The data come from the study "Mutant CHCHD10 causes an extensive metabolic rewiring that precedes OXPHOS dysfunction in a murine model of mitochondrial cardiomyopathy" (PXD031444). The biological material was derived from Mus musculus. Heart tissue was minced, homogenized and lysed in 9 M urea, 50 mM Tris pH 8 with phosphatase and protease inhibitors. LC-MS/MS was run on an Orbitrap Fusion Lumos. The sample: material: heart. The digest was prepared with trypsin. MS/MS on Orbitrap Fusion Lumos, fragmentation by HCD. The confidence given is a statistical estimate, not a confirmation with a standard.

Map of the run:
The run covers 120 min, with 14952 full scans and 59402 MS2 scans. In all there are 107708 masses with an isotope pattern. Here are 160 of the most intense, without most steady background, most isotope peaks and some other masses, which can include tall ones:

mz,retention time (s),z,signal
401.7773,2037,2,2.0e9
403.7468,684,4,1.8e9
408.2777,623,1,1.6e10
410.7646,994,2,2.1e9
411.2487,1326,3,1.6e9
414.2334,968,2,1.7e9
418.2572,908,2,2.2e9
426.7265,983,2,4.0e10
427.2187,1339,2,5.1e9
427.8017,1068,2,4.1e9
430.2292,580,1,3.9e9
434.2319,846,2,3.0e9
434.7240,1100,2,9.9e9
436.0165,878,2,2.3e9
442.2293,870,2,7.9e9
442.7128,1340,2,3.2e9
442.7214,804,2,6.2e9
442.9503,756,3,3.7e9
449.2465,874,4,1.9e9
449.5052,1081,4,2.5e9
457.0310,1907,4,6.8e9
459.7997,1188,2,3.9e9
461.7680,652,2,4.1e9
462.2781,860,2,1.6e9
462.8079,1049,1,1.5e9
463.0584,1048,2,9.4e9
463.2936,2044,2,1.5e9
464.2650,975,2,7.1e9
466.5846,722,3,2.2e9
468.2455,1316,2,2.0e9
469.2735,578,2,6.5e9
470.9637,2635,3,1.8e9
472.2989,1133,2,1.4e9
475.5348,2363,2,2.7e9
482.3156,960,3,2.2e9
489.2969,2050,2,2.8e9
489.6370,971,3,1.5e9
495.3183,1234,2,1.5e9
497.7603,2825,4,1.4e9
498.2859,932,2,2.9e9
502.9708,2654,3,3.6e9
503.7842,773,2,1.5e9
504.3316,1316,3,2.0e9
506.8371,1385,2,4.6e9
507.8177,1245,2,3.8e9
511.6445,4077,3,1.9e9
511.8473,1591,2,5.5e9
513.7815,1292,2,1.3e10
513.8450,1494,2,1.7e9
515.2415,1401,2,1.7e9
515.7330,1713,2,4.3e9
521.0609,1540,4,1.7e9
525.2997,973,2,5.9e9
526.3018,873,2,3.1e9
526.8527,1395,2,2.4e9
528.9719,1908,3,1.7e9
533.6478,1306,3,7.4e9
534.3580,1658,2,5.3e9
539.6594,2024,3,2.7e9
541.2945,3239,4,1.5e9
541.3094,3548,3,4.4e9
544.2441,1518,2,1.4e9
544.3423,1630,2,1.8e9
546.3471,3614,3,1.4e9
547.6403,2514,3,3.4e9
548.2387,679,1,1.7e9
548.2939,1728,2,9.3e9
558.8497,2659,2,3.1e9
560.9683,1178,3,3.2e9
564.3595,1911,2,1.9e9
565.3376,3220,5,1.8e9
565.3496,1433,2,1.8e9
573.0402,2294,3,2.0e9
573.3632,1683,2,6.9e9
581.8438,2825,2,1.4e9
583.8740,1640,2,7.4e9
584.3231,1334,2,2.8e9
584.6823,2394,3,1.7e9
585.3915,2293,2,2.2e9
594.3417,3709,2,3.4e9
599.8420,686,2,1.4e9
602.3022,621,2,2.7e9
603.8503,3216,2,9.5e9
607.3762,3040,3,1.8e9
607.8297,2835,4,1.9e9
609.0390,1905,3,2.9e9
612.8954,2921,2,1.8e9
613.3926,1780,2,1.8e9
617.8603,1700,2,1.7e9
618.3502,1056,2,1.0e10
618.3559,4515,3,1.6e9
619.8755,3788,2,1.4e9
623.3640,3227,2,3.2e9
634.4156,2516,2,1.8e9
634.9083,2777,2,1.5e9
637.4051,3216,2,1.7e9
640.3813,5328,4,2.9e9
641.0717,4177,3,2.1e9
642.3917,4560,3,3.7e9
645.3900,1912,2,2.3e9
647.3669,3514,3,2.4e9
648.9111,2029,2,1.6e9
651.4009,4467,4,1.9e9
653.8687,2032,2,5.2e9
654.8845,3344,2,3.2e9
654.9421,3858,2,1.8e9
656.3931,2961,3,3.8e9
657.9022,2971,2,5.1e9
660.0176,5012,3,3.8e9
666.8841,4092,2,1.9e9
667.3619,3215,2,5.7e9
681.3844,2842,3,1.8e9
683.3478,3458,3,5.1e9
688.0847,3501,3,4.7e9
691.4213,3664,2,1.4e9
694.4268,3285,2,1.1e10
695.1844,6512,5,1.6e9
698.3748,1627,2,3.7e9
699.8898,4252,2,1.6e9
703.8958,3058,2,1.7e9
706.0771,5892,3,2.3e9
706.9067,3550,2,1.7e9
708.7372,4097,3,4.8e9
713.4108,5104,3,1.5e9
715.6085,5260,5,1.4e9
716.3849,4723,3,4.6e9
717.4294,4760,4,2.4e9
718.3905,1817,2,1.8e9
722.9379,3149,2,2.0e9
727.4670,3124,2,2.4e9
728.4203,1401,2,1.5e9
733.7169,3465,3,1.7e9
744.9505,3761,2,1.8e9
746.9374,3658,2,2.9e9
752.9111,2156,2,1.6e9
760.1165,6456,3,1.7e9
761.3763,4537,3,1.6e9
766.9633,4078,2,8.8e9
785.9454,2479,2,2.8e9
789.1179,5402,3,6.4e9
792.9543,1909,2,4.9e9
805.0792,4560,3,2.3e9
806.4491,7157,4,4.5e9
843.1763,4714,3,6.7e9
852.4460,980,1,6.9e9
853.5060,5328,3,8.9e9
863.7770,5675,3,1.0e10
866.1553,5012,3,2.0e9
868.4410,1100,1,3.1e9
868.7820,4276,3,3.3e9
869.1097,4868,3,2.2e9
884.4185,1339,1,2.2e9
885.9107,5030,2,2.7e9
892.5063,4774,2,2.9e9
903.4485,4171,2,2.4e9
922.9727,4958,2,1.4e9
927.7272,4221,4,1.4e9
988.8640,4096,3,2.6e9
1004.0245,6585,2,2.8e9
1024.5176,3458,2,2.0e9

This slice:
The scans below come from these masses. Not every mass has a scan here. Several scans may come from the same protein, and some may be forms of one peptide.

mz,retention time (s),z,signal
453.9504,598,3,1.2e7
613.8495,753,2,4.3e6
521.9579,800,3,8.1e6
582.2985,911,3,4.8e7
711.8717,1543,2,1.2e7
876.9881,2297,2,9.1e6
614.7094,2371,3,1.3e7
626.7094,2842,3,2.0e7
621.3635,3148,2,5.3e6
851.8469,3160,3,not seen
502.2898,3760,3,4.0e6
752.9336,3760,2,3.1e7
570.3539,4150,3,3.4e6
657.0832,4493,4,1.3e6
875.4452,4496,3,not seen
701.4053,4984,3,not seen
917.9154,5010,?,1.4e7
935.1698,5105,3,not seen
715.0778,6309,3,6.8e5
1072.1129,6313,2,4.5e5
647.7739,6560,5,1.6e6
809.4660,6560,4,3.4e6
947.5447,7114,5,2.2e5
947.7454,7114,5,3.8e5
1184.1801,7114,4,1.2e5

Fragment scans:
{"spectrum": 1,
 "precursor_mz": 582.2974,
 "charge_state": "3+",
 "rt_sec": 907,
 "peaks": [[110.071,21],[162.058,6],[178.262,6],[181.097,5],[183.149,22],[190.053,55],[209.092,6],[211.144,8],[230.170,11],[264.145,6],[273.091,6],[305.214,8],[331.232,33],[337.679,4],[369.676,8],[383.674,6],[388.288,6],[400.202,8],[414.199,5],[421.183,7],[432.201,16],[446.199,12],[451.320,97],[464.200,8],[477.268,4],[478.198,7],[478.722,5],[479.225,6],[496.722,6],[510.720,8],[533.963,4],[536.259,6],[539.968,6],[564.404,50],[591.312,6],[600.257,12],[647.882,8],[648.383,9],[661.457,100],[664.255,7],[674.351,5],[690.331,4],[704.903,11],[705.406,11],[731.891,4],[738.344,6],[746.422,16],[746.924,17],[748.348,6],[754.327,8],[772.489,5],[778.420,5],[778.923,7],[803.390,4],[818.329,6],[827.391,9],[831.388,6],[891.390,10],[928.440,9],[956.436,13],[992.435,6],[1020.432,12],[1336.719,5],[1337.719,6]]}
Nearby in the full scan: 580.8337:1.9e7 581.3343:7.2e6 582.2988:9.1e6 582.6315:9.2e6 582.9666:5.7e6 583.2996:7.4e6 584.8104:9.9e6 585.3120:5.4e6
Call: (ac)-M(ox)M(ox)NGRPGHEPLK(tmtpro)
Match probability: 99%
Explained peaks: 451.32 is y1 | 564.40 is y2 | 661.46 is y3 | 331.23 is y3^2 | 647.88 is y9^2 | 704.90 is y10^2 | 778.42 is y11^2 | 190.05 is b1 | 664.26 is b5 | 818.33 is b7 | 478.20 is b8^2 | 772.49 is y4-H2O | 746.42 is y11-CH4SO^2 | 273.09 is b2-CH4SO | 600.26 is b5-CH4SO | 754.33 is b7-CH4SO | 891.39 is b8-CH4SO | 1020.43 is b9-CH4SO | 162.06 is a1 | 183.15 is internal-PL-CO | 211.14 is internal-PL | 421.18 is internal-PGHE | 110.07 is Imm-H | 305.21 is cleaved tag | 648.38 is y9^2+i | 705.41 is y10^2+i | 746.92 is y11-CH4SO^2+i | 778.92 is y11^2+i

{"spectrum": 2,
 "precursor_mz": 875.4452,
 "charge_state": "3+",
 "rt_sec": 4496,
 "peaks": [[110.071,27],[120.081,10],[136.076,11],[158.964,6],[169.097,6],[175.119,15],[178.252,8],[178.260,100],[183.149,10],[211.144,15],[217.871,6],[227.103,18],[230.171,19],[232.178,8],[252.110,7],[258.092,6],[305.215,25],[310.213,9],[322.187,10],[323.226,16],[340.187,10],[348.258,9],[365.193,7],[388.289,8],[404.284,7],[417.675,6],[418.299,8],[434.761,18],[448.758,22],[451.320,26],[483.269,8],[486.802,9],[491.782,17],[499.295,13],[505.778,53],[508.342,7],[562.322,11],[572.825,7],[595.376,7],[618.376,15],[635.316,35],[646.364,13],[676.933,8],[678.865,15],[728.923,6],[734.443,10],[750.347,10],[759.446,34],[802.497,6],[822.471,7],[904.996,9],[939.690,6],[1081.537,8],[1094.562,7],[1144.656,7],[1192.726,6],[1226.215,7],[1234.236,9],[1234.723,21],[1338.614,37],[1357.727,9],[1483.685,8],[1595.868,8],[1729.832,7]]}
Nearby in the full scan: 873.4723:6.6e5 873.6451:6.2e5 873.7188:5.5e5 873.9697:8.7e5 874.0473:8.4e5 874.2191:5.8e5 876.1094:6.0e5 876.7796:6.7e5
Call: (tmtpro)-GHFLHNIYPC(cam)AFIDSPEFR
Match probability: 99%
Explained peaks: 175.12 is y1 | 322.19 is y2 | 635.32 is y5 | 750.35 is y6 | 1081.54 is y9 | 1338.61 is y11 | 499.30 is b2 | 646.36 is b3 | 759.45 is b4 | 448.76 is b5^2 | 505.78 is b6^2 | 562.32 is b7^2 | 365.19 is internal-LHN | 110.07 is Imm-H | 120.08 is Imm-F | 136.08 is Imm-Y | 305.22 is cleaved tag

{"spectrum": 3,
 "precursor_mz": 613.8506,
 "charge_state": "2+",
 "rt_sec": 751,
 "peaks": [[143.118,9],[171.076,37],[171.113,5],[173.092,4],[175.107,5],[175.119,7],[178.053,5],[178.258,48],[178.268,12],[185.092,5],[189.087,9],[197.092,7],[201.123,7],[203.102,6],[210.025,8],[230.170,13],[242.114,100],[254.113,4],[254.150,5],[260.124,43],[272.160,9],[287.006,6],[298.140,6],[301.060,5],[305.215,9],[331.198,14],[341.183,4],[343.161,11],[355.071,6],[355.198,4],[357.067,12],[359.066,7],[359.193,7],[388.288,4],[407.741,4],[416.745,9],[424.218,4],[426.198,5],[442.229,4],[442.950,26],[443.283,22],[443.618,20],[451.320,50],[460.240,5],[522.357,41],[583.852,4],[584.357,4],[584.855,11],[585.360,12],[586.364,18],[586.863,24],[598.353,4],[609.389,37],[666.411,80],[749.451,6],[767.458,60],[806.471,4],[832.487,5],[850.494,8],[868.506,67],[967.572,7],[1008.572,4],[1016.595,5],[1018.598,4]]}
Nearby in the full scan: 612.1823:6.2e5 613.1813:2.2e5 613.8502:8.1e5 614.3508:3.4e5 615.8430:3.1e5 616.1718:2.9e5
Call: STAVTTGSAK(tmtpro)
Match probability: 99%
Explained peaks: 451.32 is y1 | 522.36 is y2 | 609.39 is y3 | 666.41 is y4 | 767.46 is y5 | 868.51 is y6 | 967.57 is y7 | 189.09 is b2 | 260.12 is b3 | 359.19 is b4 | 460.24 is b5 | 749.45 is y5-H2O | 850.49 is y6-H2O | 171.08 is b2-H2O | 242.11 is b3-H2O | 341.18 is b4-H2O | 442.23 is b5-H2O | 331.20 is a4 | 143.12 is internal-AV-CO | 171.11 is internal-AV | 173.09 is internal-TA | 175.11 is internal-TT-CO | 185.09 is internal-TT-H2O | 201.12 is internal-VT | 203.10 is internal-TT | 254.15 is internal-TAV-H2O | 272.16 is internal-TAV | 305.22 is cleaved tag

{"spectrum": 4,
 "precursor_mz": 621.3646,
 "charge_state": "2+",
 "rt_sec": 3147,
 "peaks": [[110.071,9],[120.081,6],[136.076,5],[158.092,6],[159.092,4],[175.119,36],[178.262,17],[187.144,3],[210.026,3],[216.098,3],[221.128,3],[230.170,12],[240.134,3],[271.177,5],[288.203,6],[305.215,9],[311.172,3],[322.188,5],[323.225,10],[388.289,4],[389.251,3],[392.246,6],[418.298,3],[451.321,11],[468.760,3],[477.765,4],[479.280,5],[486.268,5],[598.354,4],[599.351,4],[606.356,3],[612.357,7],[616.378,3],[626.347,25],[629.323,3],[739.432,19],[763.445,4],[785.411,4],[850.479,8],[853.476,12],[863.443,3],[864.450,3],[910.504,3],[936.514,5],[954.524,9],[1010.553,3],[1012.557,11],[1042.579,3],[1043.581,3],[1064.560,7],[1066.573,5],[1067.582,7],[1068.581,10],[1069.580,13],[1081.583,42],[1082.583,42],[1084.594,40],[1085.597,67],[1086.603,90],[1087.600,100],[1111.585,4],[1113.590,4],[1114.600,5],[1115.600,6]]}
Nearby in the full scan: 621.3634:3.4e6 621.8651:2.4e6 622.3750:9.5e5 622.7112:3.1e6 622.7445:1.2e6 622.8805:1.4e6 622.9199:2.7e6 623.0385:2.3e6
Call: (tmtpro)-SSFINTLR
Match probability: 99%
Explained peaks: 175.12 is y1 | 288.20 is y2 | 389.25 is y3 | 616.38 is y5 | 763.45 is y6 | 850.48 is y7 | 392.25 is b1 | 479.28 is b2 | 626.35 is b3 | 739.43 is b4 | 853.48 is b5 | 954.52 is b6 | 158.09 is y1-NH3 | 271.18 is y2-NH3 | 486.27 is y4-NH3 | 599.35 is y5-NH3 | 936.51 is b6-H2O | 598.35 is a3 | 612.36 is prec-H2O^2 | 120.08 is Imm-F | 305.22 is cleaved tag

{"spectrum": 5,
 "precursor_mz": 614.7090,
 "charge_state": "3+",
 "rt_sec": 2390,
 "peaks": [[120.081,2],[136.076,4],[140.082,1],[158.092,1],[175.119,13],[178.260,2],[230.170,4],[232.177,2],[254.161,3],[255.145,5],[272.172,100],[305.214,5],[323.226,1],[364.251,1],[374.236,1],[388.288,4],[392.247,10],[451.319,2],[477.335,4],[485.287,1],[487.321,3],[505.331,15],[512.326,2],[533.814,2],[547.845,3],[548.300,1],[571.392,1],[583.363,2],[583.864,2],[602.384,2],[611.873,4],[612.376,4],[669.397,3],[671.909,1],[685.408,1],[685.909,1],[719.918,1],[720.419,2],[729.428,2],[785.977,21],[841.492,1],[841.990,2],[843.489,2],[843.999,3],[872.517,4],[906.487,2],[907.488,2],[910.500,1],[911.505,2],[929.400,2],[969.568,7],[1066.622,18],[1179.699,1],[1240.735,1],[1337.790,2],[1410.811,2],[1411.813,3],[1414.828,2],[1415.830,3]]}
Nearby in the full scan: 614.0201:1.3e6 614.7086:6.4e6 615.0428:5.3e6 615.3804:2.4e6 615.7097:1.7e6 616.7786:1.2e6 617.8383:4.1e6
Call: (tmtpro)-SLPPPK(tmtpro)LNDPR
Match probability: 99%
Explained peaks: 175.12 is y1 | 272.17 is y2 | 1240.74 is y8 | 1337.79 is y9 | 669.40 is y9^2 | 392.25 is b1 | 505.33 is b2 | 602.38 is b3 | 785.98 is b9^2 | 158.09 is y1-NH3 | 254.16 is y2-H2O | 255.15 is y2-NH3 | 487.32 is b2-H2O | 364.25 is a1 | 477.34 is a2 | 872.52 is internal-PK(tmtpro)LND | 969.57 is internal-PPK(tmtpro)LND | 305.21 is cleaved tag

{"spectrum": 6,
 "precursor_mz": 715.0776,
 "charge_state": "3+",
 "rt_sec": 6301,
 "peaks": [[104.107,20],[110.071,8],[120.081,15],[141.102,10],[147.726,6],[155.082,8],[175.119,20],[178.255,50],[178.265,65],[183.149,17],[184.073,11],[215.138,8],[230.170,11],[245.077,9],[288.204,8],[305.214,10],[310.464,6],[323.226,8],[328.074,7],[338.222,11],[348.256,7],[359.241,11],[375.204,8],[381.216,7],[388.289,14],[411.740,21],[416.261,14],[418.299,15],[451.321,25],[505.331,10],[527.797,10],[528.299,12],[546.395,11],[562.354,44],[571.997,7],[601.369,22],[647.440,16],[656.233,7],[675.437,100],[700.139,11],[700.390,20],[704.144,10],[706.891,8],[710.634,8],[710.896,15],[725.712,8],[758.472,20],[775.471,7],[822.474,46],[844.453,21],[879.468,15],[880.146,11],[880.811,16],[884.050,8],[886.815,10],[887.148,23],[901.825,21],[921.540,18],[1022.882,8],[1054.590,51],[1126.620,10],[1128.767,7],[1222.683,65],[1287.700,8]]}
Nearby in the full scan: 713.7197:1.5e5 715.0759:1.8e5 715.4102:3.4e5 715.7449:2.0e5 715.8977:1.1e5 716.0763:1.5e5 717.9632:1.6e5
Call: (tmtpro)-LSGIM(ox)VPAPIQDLEALR
Match probability: 99%
Explained peaks: 175.12 is y1 | 288.20 is y2 | 359.24 is y3 | 601.37 is y5 | 844.45 is y7 | 1054.59 is y9 | 527.80 is y9^2 | 1222.68 is y11 | 418.30 is b1 | 505.33 is b2 | 562.35 is b3 | 675.44 is b4 | 822.47 is b5 | 921.54 is b6 | 758.47 is b5-CH4SO | 647.44 is a4 | 305.21 is cleaved tag | 528.30 is y9^2+i

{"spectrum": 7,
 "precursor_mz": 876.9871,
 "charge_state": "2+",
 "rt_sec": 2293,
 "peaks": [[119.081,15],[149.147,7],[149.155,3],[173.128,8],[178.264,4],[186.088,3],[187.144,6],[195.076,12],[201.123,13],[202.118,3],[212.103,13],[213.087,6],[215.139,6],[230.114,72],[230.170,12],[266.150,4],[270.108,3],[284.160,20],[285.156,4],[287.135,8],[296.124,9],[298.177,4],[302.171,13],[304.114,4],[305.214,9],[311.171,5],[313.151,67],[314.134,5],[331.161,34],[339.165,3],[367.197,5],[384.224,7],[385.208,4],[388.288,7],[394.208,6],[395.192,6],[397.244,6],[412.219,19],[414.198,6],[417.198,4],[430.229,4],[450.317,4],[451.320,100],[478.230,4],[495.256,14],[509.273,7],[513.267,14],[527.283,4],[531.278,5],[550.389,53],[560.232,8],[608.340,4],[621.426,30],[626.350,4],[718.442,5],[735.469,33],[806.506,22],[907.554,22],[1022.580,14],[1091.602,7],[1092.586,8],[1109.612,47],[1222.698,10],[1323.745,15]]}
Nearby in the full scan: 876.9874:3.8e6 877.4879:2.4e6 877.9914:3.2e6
Call: TQTVTISDTANAVK(tmtpro)
Match probability: 99%
Explained peaks: 451.32 is y1 | 550.39 is y2 | 621.43 is y3 | 735.47 is y4 | 806.51 is y5 | 907.55 is y6 | 1022.58 is y7 | 1109.61 is y8 | 1222.70 is y9 | 1323.75 is y10 | 230.11 is b2 | 331.16 is b3 | 430.23 is b4 | 531.28 is b5 | 718.44 is y4-NH3 | 1091.60 is y8-H2O | 1092.59 is y8-NH3 | 212.10 is b2-H2O | 213.09 is b2-NH3 | 313.15 is b3-H2O | 314.13 is b3-NH3 | 412.22 is b4-H2O | 513.27 is b5-H2O | 626.35 is b6-H2O | 202.12 is a2 | 173.13 is internal-TV-CO | 186.09 is internal-AN | 187.14 is internal-TI-CO | 201.12 is internal-TV | 215.14 is internal-TI | 284.16 is internal-TVT-H2O | 285.16 is internal-NAV | 287.14 is internal-TAN | 302.17 is internal-TVT | 304.11 is internal-SDT | 417.20 is internal-TISD | 305.21 is cleaved tag

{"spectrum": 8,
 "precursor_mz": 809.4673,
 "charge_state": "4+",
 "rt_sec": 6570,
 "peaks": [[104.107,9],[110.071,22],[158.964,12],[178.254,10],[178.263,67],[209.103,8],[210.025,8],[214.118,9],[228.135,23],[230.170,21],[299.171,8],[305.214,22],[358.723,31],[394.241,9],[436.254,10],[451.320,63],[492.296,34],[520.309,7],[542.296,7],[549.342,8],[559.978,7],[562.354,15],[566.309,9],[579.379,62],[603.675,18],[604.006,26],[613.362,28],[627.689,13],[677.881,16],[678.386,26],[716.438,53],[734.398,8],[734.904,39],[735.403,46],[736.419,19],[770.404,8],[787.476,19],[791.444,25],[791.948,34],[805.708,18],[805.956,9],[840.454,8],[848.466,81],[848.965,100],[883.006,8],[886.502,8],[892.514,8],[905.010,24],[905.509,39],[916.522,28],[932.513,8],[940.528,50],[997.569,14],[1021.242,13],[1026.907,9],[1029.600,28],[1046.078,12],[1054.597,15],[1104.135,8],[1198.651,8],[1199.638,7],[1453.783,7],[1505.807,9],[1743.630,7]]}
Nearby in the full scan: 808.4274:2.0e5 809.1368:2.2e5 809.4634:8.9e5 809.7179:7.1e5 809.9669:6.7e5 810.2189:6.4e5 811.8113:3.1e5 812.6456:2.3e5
Call: (tmtpro)-MK(tmtpro)DLEENLNIAINVIEAHQK(tmtpro)
Match probability: 99%
Explained peaks: 451.32 is y1 | 579.38 is y2 | 716.44 is y3 | 358.72 is y3^2 | 787.48 is y4 | 394.24 is y4^2 | 916.52 is y5 | 1029.60 is y6 | 436.25 is b1 | 492.30 is b3^2 | 613.36 is b5^2 | 677.88 is b6^2 | 734.90 is b7^2 | 791.44 is b8^2 | 848.47 is b9^2 | 905.01 is b10^2 | 940.53 is b11^2 | 562.35 is y2-NH3 | 209.10 is internal-AH | 214.12 is internal-NV | 228.14 is internal-NL | 299.17 is internal-NIA | 110.07 is Imm-H | 305.21 is cleaved tag | 678.39 is b6^2+i | 735.40 is b7^2+i | 791.95 is b8^2+i | 848.97 is b9^2+i | 905.51 is b10^2+i

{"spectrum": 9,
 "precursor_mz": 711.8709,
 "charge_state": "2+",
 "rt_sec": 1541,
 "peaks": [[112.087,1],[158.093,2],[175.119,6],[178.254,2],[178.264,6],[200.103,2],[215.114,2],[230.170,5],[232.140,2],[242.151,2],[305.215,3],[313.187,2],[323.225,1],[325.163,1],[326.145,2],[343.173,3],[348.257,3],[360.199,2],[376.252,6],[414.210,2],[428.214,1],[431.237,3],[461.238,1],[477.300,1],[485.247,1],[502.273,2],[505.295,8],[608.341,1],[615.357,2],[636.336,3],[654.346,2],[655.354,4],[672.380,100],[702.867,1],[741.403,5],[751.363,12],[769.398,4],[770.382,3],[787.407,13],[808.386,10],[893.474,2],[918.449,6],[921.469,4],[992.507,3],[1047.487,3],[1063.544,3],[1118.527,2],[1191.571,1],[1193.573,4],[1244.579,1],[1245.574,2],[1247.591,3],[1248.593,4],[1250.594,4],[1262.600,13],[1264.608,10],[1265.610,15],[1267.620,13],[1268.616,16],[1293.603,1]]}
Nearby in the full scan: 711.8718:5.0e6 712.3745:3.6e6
Call: (tmtpro)-AEMN(deam)GLAAQGR
Match probability: 99%
Explained peaks: 175.12 is y1 | 232.14 is y2 | 360.20 is y3 | 431.24 is y4 | 502.27 is y5 | 615.36 is y6 | 672.38 is y7 | 787.41 is y8 | 918.45 is y9 | 1047.49 is y10 | 376.25 is b1 | 505.30 is b2 | 636.34 is b3 | 751.36 is b4 | 808.39 is b5 | 921.47 is b6 | 992.51 is b7 | 1063.54 is b8 | 158.09 is y1-NH3 | 215.11 is y2-NH3 | 343.17 is y3-NH3 | 414.21 is y4-NH3 | 485.25 is y5-NH3 | 655.35 is y7-NH3 | 770.38 is y8-NH3 | 348.26 is a1 | 477.30 is a2 | 608.34 is a3 | 893.47 is a6 | 702.87 is prec-H2O^2 | 200.10 is internal-AQ | 242.15 is internal-GLA | 313.19 is internal-GLAA | 112.09 is Imm-R-NH3 | 305.22 is cleaved tag

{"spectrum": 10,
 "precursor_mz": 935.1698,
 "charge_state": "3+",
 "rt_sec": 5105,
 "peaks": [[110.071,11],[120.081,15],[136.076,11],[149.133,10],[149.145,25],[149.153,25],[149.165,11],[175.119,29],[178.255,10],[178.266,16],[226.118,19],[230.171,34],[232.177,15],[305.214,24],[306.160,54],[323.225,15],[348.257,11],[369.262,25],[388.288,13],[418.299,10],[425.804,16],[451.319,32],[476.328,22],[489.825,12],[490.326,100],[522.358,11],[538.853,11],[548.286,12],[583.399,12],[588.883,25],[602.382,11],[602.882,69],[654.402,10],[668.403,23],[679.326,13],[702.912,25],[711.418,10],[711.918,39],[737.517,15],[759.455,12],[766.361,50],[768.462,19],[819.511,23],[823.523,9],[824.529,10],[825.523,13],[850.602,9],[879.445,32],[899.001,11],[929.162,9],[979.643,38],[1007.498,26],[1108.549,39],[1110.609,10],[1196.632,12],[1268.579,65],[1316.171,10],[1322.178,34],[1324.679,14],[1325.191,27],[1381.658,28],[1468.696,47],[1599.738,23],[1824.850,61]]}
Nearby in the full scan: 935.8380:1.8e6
Call: (tmtpro)-K(tmtpro)LEPQMSLC(cam)TQISMLEMR
Match probability: 99%
Explained peaks: 175.12 is y1 | 306.16 is y2 | 548.29 is y4 | 679.33 is y5 | 766.36 is y6 | 879.45 is y7 | 1007.50 is y8 | 1108.55 is y9 | 1268.58 is y10 | 1381.66 is y11 | 1468.70 is y12 | 1599.74 is y13 | 1824.85 is y15 | 737.52 is b1 | 369.26 is b1^2 | 850.60 is b2 | 425.80 is b2^2 | 979.64 is b3 | 490.33 is b3^2 | 538.85 is b4^2 | 602.88 is b5^2 | 668.40 is b6^2 | 711.92 is b7^2 | 768.46 is b8^2 | 899.00 is b10^2 | 702.91 is b7-H2O^2 | 759.46 is b8-H2O^2 | 929.16 is prec-H2O^3 | 226.12 is internal-PQ | 305.21 is cleaved tag

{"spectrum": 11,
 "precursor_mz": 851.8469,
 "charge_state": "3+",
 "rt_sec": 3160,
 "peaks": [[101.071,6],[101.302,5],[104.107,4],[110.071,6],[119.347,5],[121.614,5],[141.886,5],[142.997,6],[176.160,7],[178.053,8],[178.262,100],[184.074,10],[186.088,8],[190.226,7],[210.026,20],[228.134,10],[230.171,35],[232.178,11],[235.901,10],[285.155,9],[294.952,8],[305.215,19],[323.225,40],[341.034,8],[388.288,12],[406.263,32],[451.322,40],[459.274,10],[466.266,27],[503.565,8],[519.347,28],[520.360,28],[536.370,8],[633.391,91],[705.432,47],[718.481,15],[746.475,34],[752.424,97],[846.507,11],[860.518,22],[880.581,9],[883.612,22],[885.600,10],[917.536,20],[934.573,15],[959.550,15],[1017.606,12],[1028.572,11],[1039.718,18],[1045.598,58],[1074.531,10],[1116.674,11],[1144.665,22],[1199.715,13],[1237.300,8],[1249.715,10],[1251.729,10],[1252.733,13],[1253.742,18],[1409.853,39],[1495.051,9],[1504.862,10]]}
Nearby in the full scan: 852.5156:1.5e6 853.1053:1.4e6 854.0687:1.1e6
Call: (tmtpro)-TLNINGQVPTGDGVK(tmtpro)K(tmtpro)
Match probability: 99%
Explained peaks: 451.32 is y1 | 1039.72 is y4 | 520.36 is y4^2 | 1409.85 is y8 | 705.43 is y8^2 | 406.26 is b1 | 519.35 is b2 | 633.39 is b3 | 746.48 is b4 | 860.52 is b5 | 917.54 is b6 | 1045.60 is b7 | 1144.67 is b8 | 1028.57 is b7-NH3 | 718.48 is a4 | 1017.61 is a7 | 1116.67 is a8 | 186.09 is internal-GQ | 228.13 is internal-LN | 285.16 is internal-ING | 101.07 is Imm-Q | 305.22 is cleaved tag

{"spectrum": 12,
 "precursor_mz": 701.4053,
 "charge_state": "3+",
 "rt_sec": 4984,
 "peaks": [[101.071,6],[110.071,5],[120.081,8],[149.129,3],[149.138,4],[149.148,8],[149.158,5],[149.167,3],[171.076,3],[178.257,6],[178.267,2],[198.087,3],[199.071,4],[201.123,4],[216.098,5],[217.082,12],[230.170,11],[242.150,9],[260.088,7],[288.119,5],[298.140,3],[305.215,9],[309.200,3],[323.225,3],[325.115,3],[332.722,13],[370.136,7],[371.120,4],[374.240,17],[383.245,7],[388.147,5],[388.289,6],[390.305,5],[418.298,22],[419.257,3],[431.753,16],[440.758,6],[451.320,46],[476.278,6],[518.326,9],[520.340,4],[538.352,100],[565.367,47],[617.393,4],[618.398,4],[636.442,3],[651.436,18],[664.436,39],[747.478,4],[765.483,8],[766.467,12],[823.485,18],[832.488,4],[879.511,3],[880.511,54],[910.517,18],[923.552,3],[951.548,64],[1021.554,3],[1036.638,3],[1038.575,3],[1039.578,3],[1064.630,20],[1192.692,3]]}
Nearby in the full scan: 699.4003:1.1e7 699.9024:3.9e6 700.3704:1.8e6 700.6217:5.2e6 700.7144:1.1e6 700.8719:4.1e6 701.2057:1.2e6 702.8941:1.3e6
Call: (tmtpro)-LFVTDALQSGDISK(tmtpro)
Match probability: 99%
Explained peaks: 451.32 is y1 | 538.35 is y2 | 651.44 is y3 | 766.47 is y4 | 823.49 is y5 | 910.52 is y6 | 1038.58 is y7 | 418.30 is b1 | 565.37 is b2 | 664.44 is b3 | 765.48 is b4 | 880.51 is b5 | 951.55 is b6 | 1064.63 is b7 | 1192.69 is b8 | 520.34 is y2-H2O | 1021.55 is y7-NH3 | 747.48 is b4-H2O | 390.31 is a1 | 636.44 is a3 | 923.55 is a6 | 1036.64 is a7 | 198.09 is internal-QS-H2O | 199.07 is internal-TD-H2O | 201.12 is internal-VT | 216.10 is internal-QS | 217.08 is internal-TD | 242.15 is internal-LQ | 260.09 is internal-SGD | 288.12 is internal-TDA | 388.15 is internal-QSGD | 101.07 is Imm-Q | 120.08 is Imm-F | 305.22 is cleaved tag | 1039.58 is y7+i

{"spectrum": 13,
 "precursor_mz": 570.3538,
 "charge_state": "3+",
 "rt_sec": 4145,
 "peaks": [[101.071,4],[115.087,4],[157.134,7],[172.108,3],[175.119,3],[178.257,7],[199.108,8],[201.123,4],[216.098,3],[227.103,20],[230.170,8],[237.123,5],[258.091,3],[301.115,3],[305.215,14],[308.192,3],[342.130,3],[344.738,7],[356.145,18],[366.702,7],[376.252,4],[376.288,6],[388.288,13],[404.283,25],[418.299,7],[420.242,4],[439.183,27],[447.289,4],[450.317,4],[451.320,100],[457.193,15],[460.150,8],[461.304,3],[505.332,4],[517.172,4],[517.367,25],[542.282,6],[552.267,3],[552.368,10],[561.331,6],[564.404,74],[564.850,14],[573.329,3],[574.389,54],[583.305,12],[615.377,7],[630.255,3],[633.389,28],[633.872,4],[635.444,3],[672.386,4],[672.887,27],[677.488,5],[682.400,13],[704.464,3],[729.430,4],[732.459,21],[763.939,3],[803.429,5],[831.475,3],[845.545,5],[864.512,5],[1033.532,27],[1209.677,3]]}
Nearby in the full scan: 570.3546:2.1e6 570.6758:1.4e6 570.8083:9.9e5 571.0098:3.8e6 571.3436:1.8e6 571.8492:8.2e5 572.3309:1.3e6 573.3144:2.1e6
Call: (tmtpro)-ISQVLGNEIK(tmtpro)
Match probability: 99%
Explained peaks: 451.32 is y1 | 564.40 is y2 | 864.51 is y5 | 418.30 is b1 | 505.33 is b2 | 633.39 is b3 | 732.46 is b4 | 845.55 is b5 | 615.38 is b3-H2O | 704.46 is a4 | 301.12 is internal-GNE | 101.07 is Imm-Q | 305.22 is cleaved tag
Further peaks fit a co-eluting peptide: (tmtpro)-VLGPC(cam)SDILK(tmtpro), charge 3, m/z 570.68; its peaks: 517.37 is b2 | 574.39 is b3 | 677.49 is y3 | 831.48 is b5 | 1033.53 is b7

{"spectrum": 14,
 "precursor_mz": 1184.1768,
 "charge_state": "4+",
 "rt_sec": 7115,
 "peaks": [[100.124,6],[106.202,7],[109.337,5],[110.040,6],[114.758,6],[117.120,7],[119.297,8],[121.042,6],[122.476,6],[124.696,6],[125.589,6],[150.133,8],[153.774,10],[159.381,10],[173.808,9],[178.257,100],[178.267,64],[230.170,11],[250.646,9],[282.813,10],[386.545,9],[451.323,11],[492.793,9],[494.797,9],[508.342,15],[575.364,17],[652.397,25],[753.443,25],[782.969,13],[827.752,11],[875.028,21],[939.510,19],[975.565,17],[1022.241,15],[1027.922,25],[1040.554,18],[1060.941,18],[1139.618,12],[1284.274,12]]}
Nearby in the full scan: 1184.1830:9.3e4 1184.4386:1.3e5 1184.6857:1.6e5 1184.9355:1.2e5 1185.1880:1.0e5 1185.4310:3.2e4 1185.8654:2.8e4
Call: (tmtpro)-K(tmtpro)GNIQLTNSAISDALK(tmtpro)EIDSSVLNVAVTGETGSGK(tmtpro)
Match probability: 90%
Explained peaks: 451.32 is y1 | 508.34 is y2 | 652.40 is y4 | 753.44 is y5 | 939.51 is y7 | 1040.55 is y8 | 1139.62 is y9 | 575.36 is b5^2 | 782.97 is b9^2 | 875.03 is b11^2 | 1284.27 is b16^2 | 975.57 is b19^3

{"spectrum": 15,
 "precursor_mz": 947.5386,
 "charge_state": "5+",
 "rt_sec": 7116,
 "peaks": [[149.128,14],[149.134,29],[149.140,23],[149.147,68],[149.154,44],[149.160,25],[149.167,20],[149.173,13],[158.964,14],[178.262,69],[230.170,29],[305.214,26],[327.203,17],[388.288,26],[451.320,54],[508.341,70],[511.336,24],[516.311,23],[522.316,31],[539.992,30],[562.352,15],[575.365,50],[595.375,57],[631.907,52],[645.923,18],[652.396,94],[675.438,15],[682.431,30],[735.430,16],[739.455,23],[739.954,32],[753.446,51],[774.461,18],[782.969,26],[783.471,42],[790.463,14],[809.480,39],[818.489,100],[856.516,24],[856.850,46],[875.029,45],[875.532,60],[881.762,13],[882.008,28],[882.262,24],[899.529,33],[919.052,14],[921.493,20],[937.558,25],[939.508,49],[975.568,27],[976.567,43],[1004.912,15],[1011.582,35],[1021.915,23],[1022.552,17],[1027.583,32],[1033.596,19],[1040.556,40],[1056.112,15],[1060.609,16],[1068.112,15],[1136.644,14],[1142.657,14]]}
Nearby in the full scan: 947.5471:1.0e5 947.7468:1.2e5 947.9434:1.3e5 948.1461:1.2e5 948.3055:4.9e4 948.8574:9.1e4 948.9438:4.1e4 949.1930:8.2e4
Same neutral mass as scan 14, in a different charge state and at about the same time. Shared peaks include that scan's b11^2, b19^3, y1, y2, y4, y5, y7 and y8.
Call: (tmtpro)-K(tmtpro)GNIQLTNSAISDALK(tmtpro)EIDSSVLNVAVTGETGSGK(tmtpro)
Match probability: 99%
Explained peaks: 451.32 is y1 | 508.34 is y2 | 595.38 is y3 | 652.40 is y4 | 753.45 is y5 | 939.51 is y7 | 1040.56 is y8 | 511.34 is b4^2 | 575.37 is b5^2 | 631.91 is b6^2 | 682.43 is b7^2 | 739.46 is b8^2 | 782.97 is b9^2 | 818.49 is b10^2 | 875.03 is b11^2 | 1011.58 is b14^2 | 1068.11 is b15^2 | 856.52 is b16^3 | 899.53 is b17^3 | 975.57 is b19^3 | 1033.60 is b21^3 | 735.43 is y5-H2O | 921.49 is y7-H2O | 1022.55 is y8-H2O | 774.46 is b9-NH3^2 | 809.48 is b10-H2O^2 | 327.20 is internal-VLN | 562.35 is internal-K(tmtpro)E | 675.44 is internal-LK(tmtpro)E | 790.46 is internal-K(tmtpro)EID | 305.21 is cleaved tag | 739.95 is b8^2+i | 783.47 is b9^2+i | 856.85 is b16^3+i | 875.53 is b11^2+i

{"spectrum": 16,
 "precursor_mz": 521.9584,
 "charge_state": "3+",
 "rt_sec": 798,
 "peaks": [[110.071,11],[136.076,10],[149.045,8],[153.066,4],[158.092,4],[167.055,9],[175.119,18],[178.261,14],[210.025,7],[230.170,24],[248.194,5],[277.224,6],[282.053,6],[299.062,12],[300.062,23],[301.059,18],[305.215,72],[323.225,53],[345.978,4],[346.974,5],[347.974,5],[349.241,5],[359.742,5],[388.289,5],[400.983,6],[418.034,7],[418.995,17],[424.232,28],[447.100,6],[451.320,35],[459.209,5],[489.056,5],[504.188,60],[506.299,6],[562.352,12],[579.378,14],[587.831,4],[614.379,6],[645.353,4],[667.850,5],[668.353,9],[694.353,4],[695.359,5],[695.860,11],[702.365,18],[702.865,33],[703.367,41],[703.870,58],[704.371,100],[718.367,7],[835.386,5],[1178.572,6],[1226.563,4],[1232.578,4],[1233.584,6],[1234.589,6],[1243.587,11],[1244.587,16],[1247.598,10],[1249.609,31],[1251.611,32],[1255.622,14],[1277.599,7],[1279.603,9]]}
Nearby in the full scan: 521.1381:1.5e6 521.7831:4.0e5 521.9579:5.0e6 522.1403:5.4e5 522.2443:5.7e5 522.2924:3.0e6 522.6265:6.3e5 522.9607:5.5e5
Call: (tmtpro)-GK(tmtpro)GC(cam)YNTR
Match probability: 90%
Explained peaks: 175.12 is y1 | 506.30 is b4^2 | 587.83 is b5^2 | 158.09 is y1-NH3 | 136.08 is Imm-Y | 305.22 is cleaved tag

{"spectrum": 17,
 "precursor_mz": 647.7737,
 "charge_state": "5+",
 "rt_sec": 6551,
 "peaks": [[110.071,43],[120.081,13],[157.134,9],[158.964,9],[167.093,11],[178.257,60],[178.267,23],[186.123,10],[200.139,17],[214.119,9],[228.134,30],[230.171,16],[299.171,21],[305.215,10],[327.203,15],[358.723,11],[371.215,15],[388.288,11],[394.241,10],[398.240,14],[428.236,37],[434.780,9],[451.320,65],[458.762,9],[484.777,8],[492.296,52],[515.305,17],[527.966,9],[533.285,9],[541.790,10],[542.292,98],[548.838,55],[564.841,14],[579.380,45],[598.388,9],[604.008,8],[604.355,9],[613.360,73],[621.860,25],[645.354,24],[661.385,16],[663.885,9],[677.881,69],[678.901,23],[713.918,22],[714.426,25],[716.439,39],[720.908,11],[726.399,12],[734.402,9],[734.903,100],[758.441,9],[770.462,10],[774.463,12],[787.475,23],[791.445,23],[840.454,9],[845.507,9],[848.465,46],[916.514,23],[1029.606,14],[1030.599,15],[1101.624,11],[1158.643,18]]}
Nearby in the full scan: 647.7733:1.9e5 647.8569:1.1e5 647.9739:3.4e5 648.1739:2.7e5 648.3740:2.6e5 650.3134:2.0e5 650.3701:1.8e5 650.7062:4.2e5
The same neutral mass as scan 8, at another charge and at about the same time. Recurring here: that scan's y1, y2, y3, y3^2, y4, y4^2, y5 and y6.
Call: (tmtpro)-MK(tmtpro)DLEENLNIAINVIEAHQK(tmtpro)
Match probability: 99%
Explained peaks: 451.32 is y1 | 579.38 is y2 | 716.44 is y3 | 358.72 is y3^2 | 787.48 is y4 | 394.24 is y4^2 | 916.51 is y5 | 458.76 is y5^2 | 1029.61 is y6 | 515.31 is y6^2 | 564.84 is y7^2 | 621.86 is y8^2 | 713.92 is y10^2 | 770.46 is y11^2 | 434.78 is b2^2 | 492.30 is b3^2 | 548.84 is b4^2 | 613.36 is b5^2 | 677.88 is b6^2 | 734.90 is b7^2 | 791.45 is b8^2 | 848.47 is b9^2 | 604.36 is b5-H2O^2 | 186.12 is internal-NV-CO | 200.14 is internal-NL-CO | 214.12 is internal-NV | 228.13 is internal-NL | 299.17 is internal-NIA | 327.20 is internal-INV | 398.24 is internal-AINV | 110.07 is Imm-H | 305.22 is cleaved tag | 714.43 is y10^2+i

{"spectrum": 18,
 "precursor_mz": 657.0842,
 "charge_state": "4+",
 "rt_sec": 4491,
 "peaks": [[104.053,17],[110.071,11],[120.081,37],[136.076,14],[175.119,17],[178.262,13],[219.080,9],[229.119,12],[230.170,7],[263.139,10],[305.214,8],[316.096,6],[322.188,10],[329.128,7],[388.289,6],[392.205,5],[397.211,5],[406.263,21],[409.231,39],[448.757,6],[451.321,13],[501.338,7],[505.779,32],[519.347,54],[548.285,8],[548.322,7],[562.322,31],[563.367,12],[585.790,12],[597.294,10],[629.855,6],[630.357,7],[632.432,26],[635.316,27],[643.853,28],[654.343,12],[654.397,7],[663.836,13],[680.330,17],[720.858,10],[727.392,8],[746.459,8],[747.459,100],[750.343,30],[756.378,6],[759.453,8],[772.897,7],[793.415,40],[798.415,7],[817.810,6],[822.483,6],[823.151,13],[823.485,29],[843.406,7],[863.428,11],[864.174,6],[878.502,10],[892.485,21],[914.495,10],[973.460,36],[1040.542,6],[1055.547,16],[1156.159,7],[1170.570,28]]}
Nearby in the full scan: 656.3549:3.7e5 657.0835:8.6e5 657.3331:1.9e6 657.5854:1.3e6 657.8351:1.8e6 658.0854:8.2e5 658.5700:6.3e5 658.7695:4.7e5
Call: (tmtpro)-GHFLHNIYPC(cam)AFIDSPEFR at M+1
Match probability: 99%
Explained peaks: 175.12 is y1 | 322.19 is y2 | 548.29 is y4 | 635.32 is y5 | 750.34 is y6 | 863.43 is y7 | 759.45 is b4 | 448.76 is b5^2 | 505.78 is b6^2 | 562.32 is b7^2 | 643.85 is b8^2 | 878.50 is b5-H2O | 329.13 is internal-PC(cam)A | 110.07 is Imm-H | 120.08 is Imm-F | 136.08 is Imm-Y | 305.21 is cleaved tag

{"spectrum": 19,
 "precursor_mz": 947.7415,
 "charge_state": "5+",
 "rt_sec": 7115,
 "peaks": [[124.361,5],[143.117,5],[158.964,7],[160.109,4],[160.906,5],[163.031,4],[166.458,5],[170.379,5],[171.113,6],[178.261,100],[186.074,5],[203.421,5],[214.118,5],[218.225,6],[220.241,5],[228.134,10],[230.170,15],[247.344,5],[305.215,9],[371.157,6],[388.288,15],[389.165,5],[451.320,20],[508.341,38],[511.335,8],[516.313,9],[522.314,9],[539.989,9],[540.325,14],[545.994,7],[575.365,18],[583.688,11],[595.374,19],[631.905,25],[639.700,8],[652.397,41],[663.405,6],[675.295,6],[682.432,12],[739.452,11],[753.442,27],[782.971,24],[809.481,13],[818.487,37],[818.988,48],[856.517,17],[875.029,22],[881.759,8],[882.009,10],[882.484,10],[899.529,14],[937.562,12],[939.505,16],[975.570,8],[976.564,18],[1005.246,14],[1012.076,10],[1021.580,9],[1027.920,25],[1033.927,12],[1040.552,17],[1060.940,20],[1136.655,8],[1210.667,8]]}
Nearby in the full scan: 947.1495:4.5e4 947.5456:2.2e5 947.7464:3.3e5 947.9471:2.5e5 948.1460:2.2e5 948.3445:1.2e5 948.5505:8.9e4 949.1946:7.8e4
Call: (tmtpro)-K(tmtpro)GNIQLTNSAISDALK(tmtpro)EIDSSVLNVAVTGETGSGK(tmtpro) at M+1
Match probability: 95%
Could also be: (tmtpro)-K(tmtpro)GNIQLTNSAISDALK(tmtpro)EIDSSVLN(deam)VAVTGETGSGK(tmtpro), probability 5%
The 1 Da shift has two readings: isotope or deamidation.
Explained peaks, assuming the first: 451.32 is y1 | 508.34 is y2 | 595.37 is y3 | 652.40 is y4 | 753.44 is y5 | 882.48 is y6 | 939.51 is y7 | 1040.55 is y8 | 1210.67 is y10 | 511.34 is b4^2 | 575.37 is b5^2 | 631.91 is b6^2 | 682.43 is b7^2 | 739.45 is b8^2 | 782.97 is b9^2 | 818.49 is b10^2 | 875.03 is b11^2 | 856.52 is b16^3 | 899.53 is b17^3 | 975.57 is b19^3 | 809.48 is b10-H2O^2 | 143.12 is internal-VA-CO | 171.11 is internal-VA | 214.12 is internal-NV | 228.13 is internal-NI | 389.17 is internal-DSSV | 305.22 is cleaved tag | 818.99 is b10^2+i

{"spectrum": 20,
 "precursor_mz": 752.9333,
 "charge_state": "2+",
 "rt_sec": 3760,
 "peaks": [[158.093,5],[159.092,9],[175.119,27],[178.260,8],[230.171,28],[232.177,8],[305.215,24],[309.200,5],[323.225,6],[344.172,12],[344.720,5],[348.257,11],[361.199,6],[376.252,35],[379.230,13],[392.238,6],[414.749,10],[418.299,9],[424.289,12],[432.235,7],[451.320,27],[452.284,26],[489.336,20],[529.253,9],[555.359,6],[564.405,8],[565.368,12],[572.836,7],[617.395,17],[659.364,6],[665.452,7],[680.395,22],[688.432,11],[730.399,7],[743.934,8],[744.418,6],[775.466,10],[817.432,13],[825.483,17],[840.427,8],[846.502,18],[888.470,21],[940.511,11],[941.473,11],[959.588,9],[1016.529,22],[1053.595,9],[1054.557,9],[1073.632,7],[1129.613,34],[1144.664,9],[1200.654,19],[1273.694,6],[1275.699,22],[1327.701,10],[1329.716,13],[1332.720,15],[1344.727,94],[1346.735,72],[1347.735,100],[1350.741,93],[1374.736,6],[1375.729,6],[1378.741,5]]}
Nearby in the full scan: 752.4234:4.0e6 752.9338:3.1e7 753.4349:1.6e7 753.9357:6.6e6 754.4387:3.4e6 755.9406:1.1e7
Call: (tmtpro)-ALQASALNAWR
Match probability: 99%
Explained peaks: 175.12 is y1 | 361.20 is y2 | 432.24 is y3 | 659.36 is y5 | 730.40 is y6 | 817.43 is y7 | 888.47 is y8 | 1016.53 is y9 | 1129.61 is y10 | 376.25 is b1 | 489.34 is b2 | 617.40 is b3 | 688.43 is b4 | 775.47 is b5 | 846.50 is b6 | 959.59 is b7 | 1073.63 is b8 | 1144.66 is b9 | 158.09 is y1-NH3 | 344.17 is y2-NH3 | 529.25 is y4-NH3 | 348.26 is a1 | 743.93 is prec-H2O^2 | 744.42 is prec-NH3^2 | 159.09 is Imm-W | 305.22 is cleaved tag

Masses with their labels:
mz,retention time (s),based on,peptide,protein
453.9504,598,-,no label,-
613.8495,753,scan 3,STAVTTGSAK(tmtpro),Raly
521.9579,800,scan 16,(tmtpro)-GK(tmtpro)GC(cam)YNTR,Ddx1
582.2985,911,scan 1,(ac)-M(ox)M(ox)NGRPGHEPLK(tmtpro),Ndufc2
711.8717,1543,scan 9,(tmtpro)-AEMN(deam)GLAAQGR,Aldoc
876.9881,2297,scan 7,TQTVTISDTANAVK(tmtpro),Epb41
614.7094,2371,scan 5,(tmtpro)-SLPPPK(tmtpro)LNDPR,Ndufc2
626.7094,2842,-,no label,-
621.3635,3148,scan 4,(tmtpro)-SSFINTLR,Iigp1
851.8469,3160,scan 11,(tmtpro)-TLNINGQVPTGDGVK(tmtpro)K(tmtpro),a variant or close relative of Epb41
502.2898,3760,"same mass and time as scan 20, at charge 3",(tmtpro)-ALQASALNAWR,Aldoc
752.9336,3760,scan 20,(tmtpro)-ALQASALNAWR,Aldoc
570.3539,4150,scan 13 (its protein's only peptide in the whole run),(tmtpro)-ISQVLGNEIK(tmtpro),Trp53i11 (rests on one peptide)
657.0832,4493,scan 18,(tmtpro)-GHFLHNIYPC(cam)AFIDSPEFR at M+1,Popdc1
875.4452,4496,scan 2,(tmtpro)-GHFLHNIYPC(cam)AFIDSPEFR,Popdc1
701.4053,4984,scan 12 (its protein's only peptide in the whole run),(tmtpro)-LFVTDALQSGDISK(tmtpro),Tmem126b (rests on one peptide)
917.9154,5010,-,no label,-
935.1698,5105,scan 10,(tmtpro)-K(tmtpro)LEPQMSLC(cam)TQISMLEMR,Popdc1
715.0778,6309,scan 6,(tmtpro)-LSGIM(ox)VPAPIQDLEALR,Atxn10
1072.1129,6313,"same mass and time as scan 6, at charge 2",(tmtpro)-LSGIM(ox)VPAPIQDLEALR,Atxn10
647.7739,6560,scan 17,(tmtpro)-MK(tmtpro)DLEENLNIAINVIEAHQK(tmtpro),Atxn10
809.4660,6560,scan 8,(tmtpro)-MK(tmtpro)DLEENLNIAINVIEAHQK(tmtpro),Atxn10
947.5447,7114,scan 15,(tmtpro)-K(tmtpro)GNIQLTNSAISDALK(tmtpro)EIDSSVLNVAVTGETGSGK(tmtpro),Iigp1
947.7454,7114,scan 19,(tmtpro)-K(tmtpro)GNIQLTNSAISDALK(tmtpro)EIDSSVLNVAVTGETGSGK(tmtpro) at M+1,Iigp1
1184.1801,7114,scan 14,(tmtpro)-K(tmtpro)GNIQLTNSAISDALK(tmtpro)EIDSSVLNVAVTGETGSGK(tmtpro),Iigp1

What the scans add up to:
- Scans 1 and 5: 2 peptides of NADH dehydrogenase [ubiquinone] 1 subunit C2 (Ndufc2, Q9CQ54). These scans cover residues 1-12 and 20-30 of its 120 residues.
- Scans 2, 10 and 18: 2 peptides of Popeye domain-containing protein 1 (Popdc1, Q9ES83). These scans cover residues 187-205 and 276-293 of its 358 residues.
- Scans 4, 14, 15 and 19: 2 peptides of Interferon-inducible GTPase 1 (Iigp1, Q9QZ85). These scans cover residues 48-90 of its 413 residues.
- Scans 6, 8 and 17: 2 peptides of Ataxin-10 (Atxn10, P28658). These scans cover residues 11-27 and 190-209 of its 475 residues.
- Scans 7 and 11: 2 peptides of Protein 4.1 (Epb41, P48193) or of its close relatives.
- Scans 9 and 20: 2 peptides of Fructose-bisphosphate aldolase C (Aldoc, P05063). These scans cover residues 305-315 and 332-342 of its 363 residues.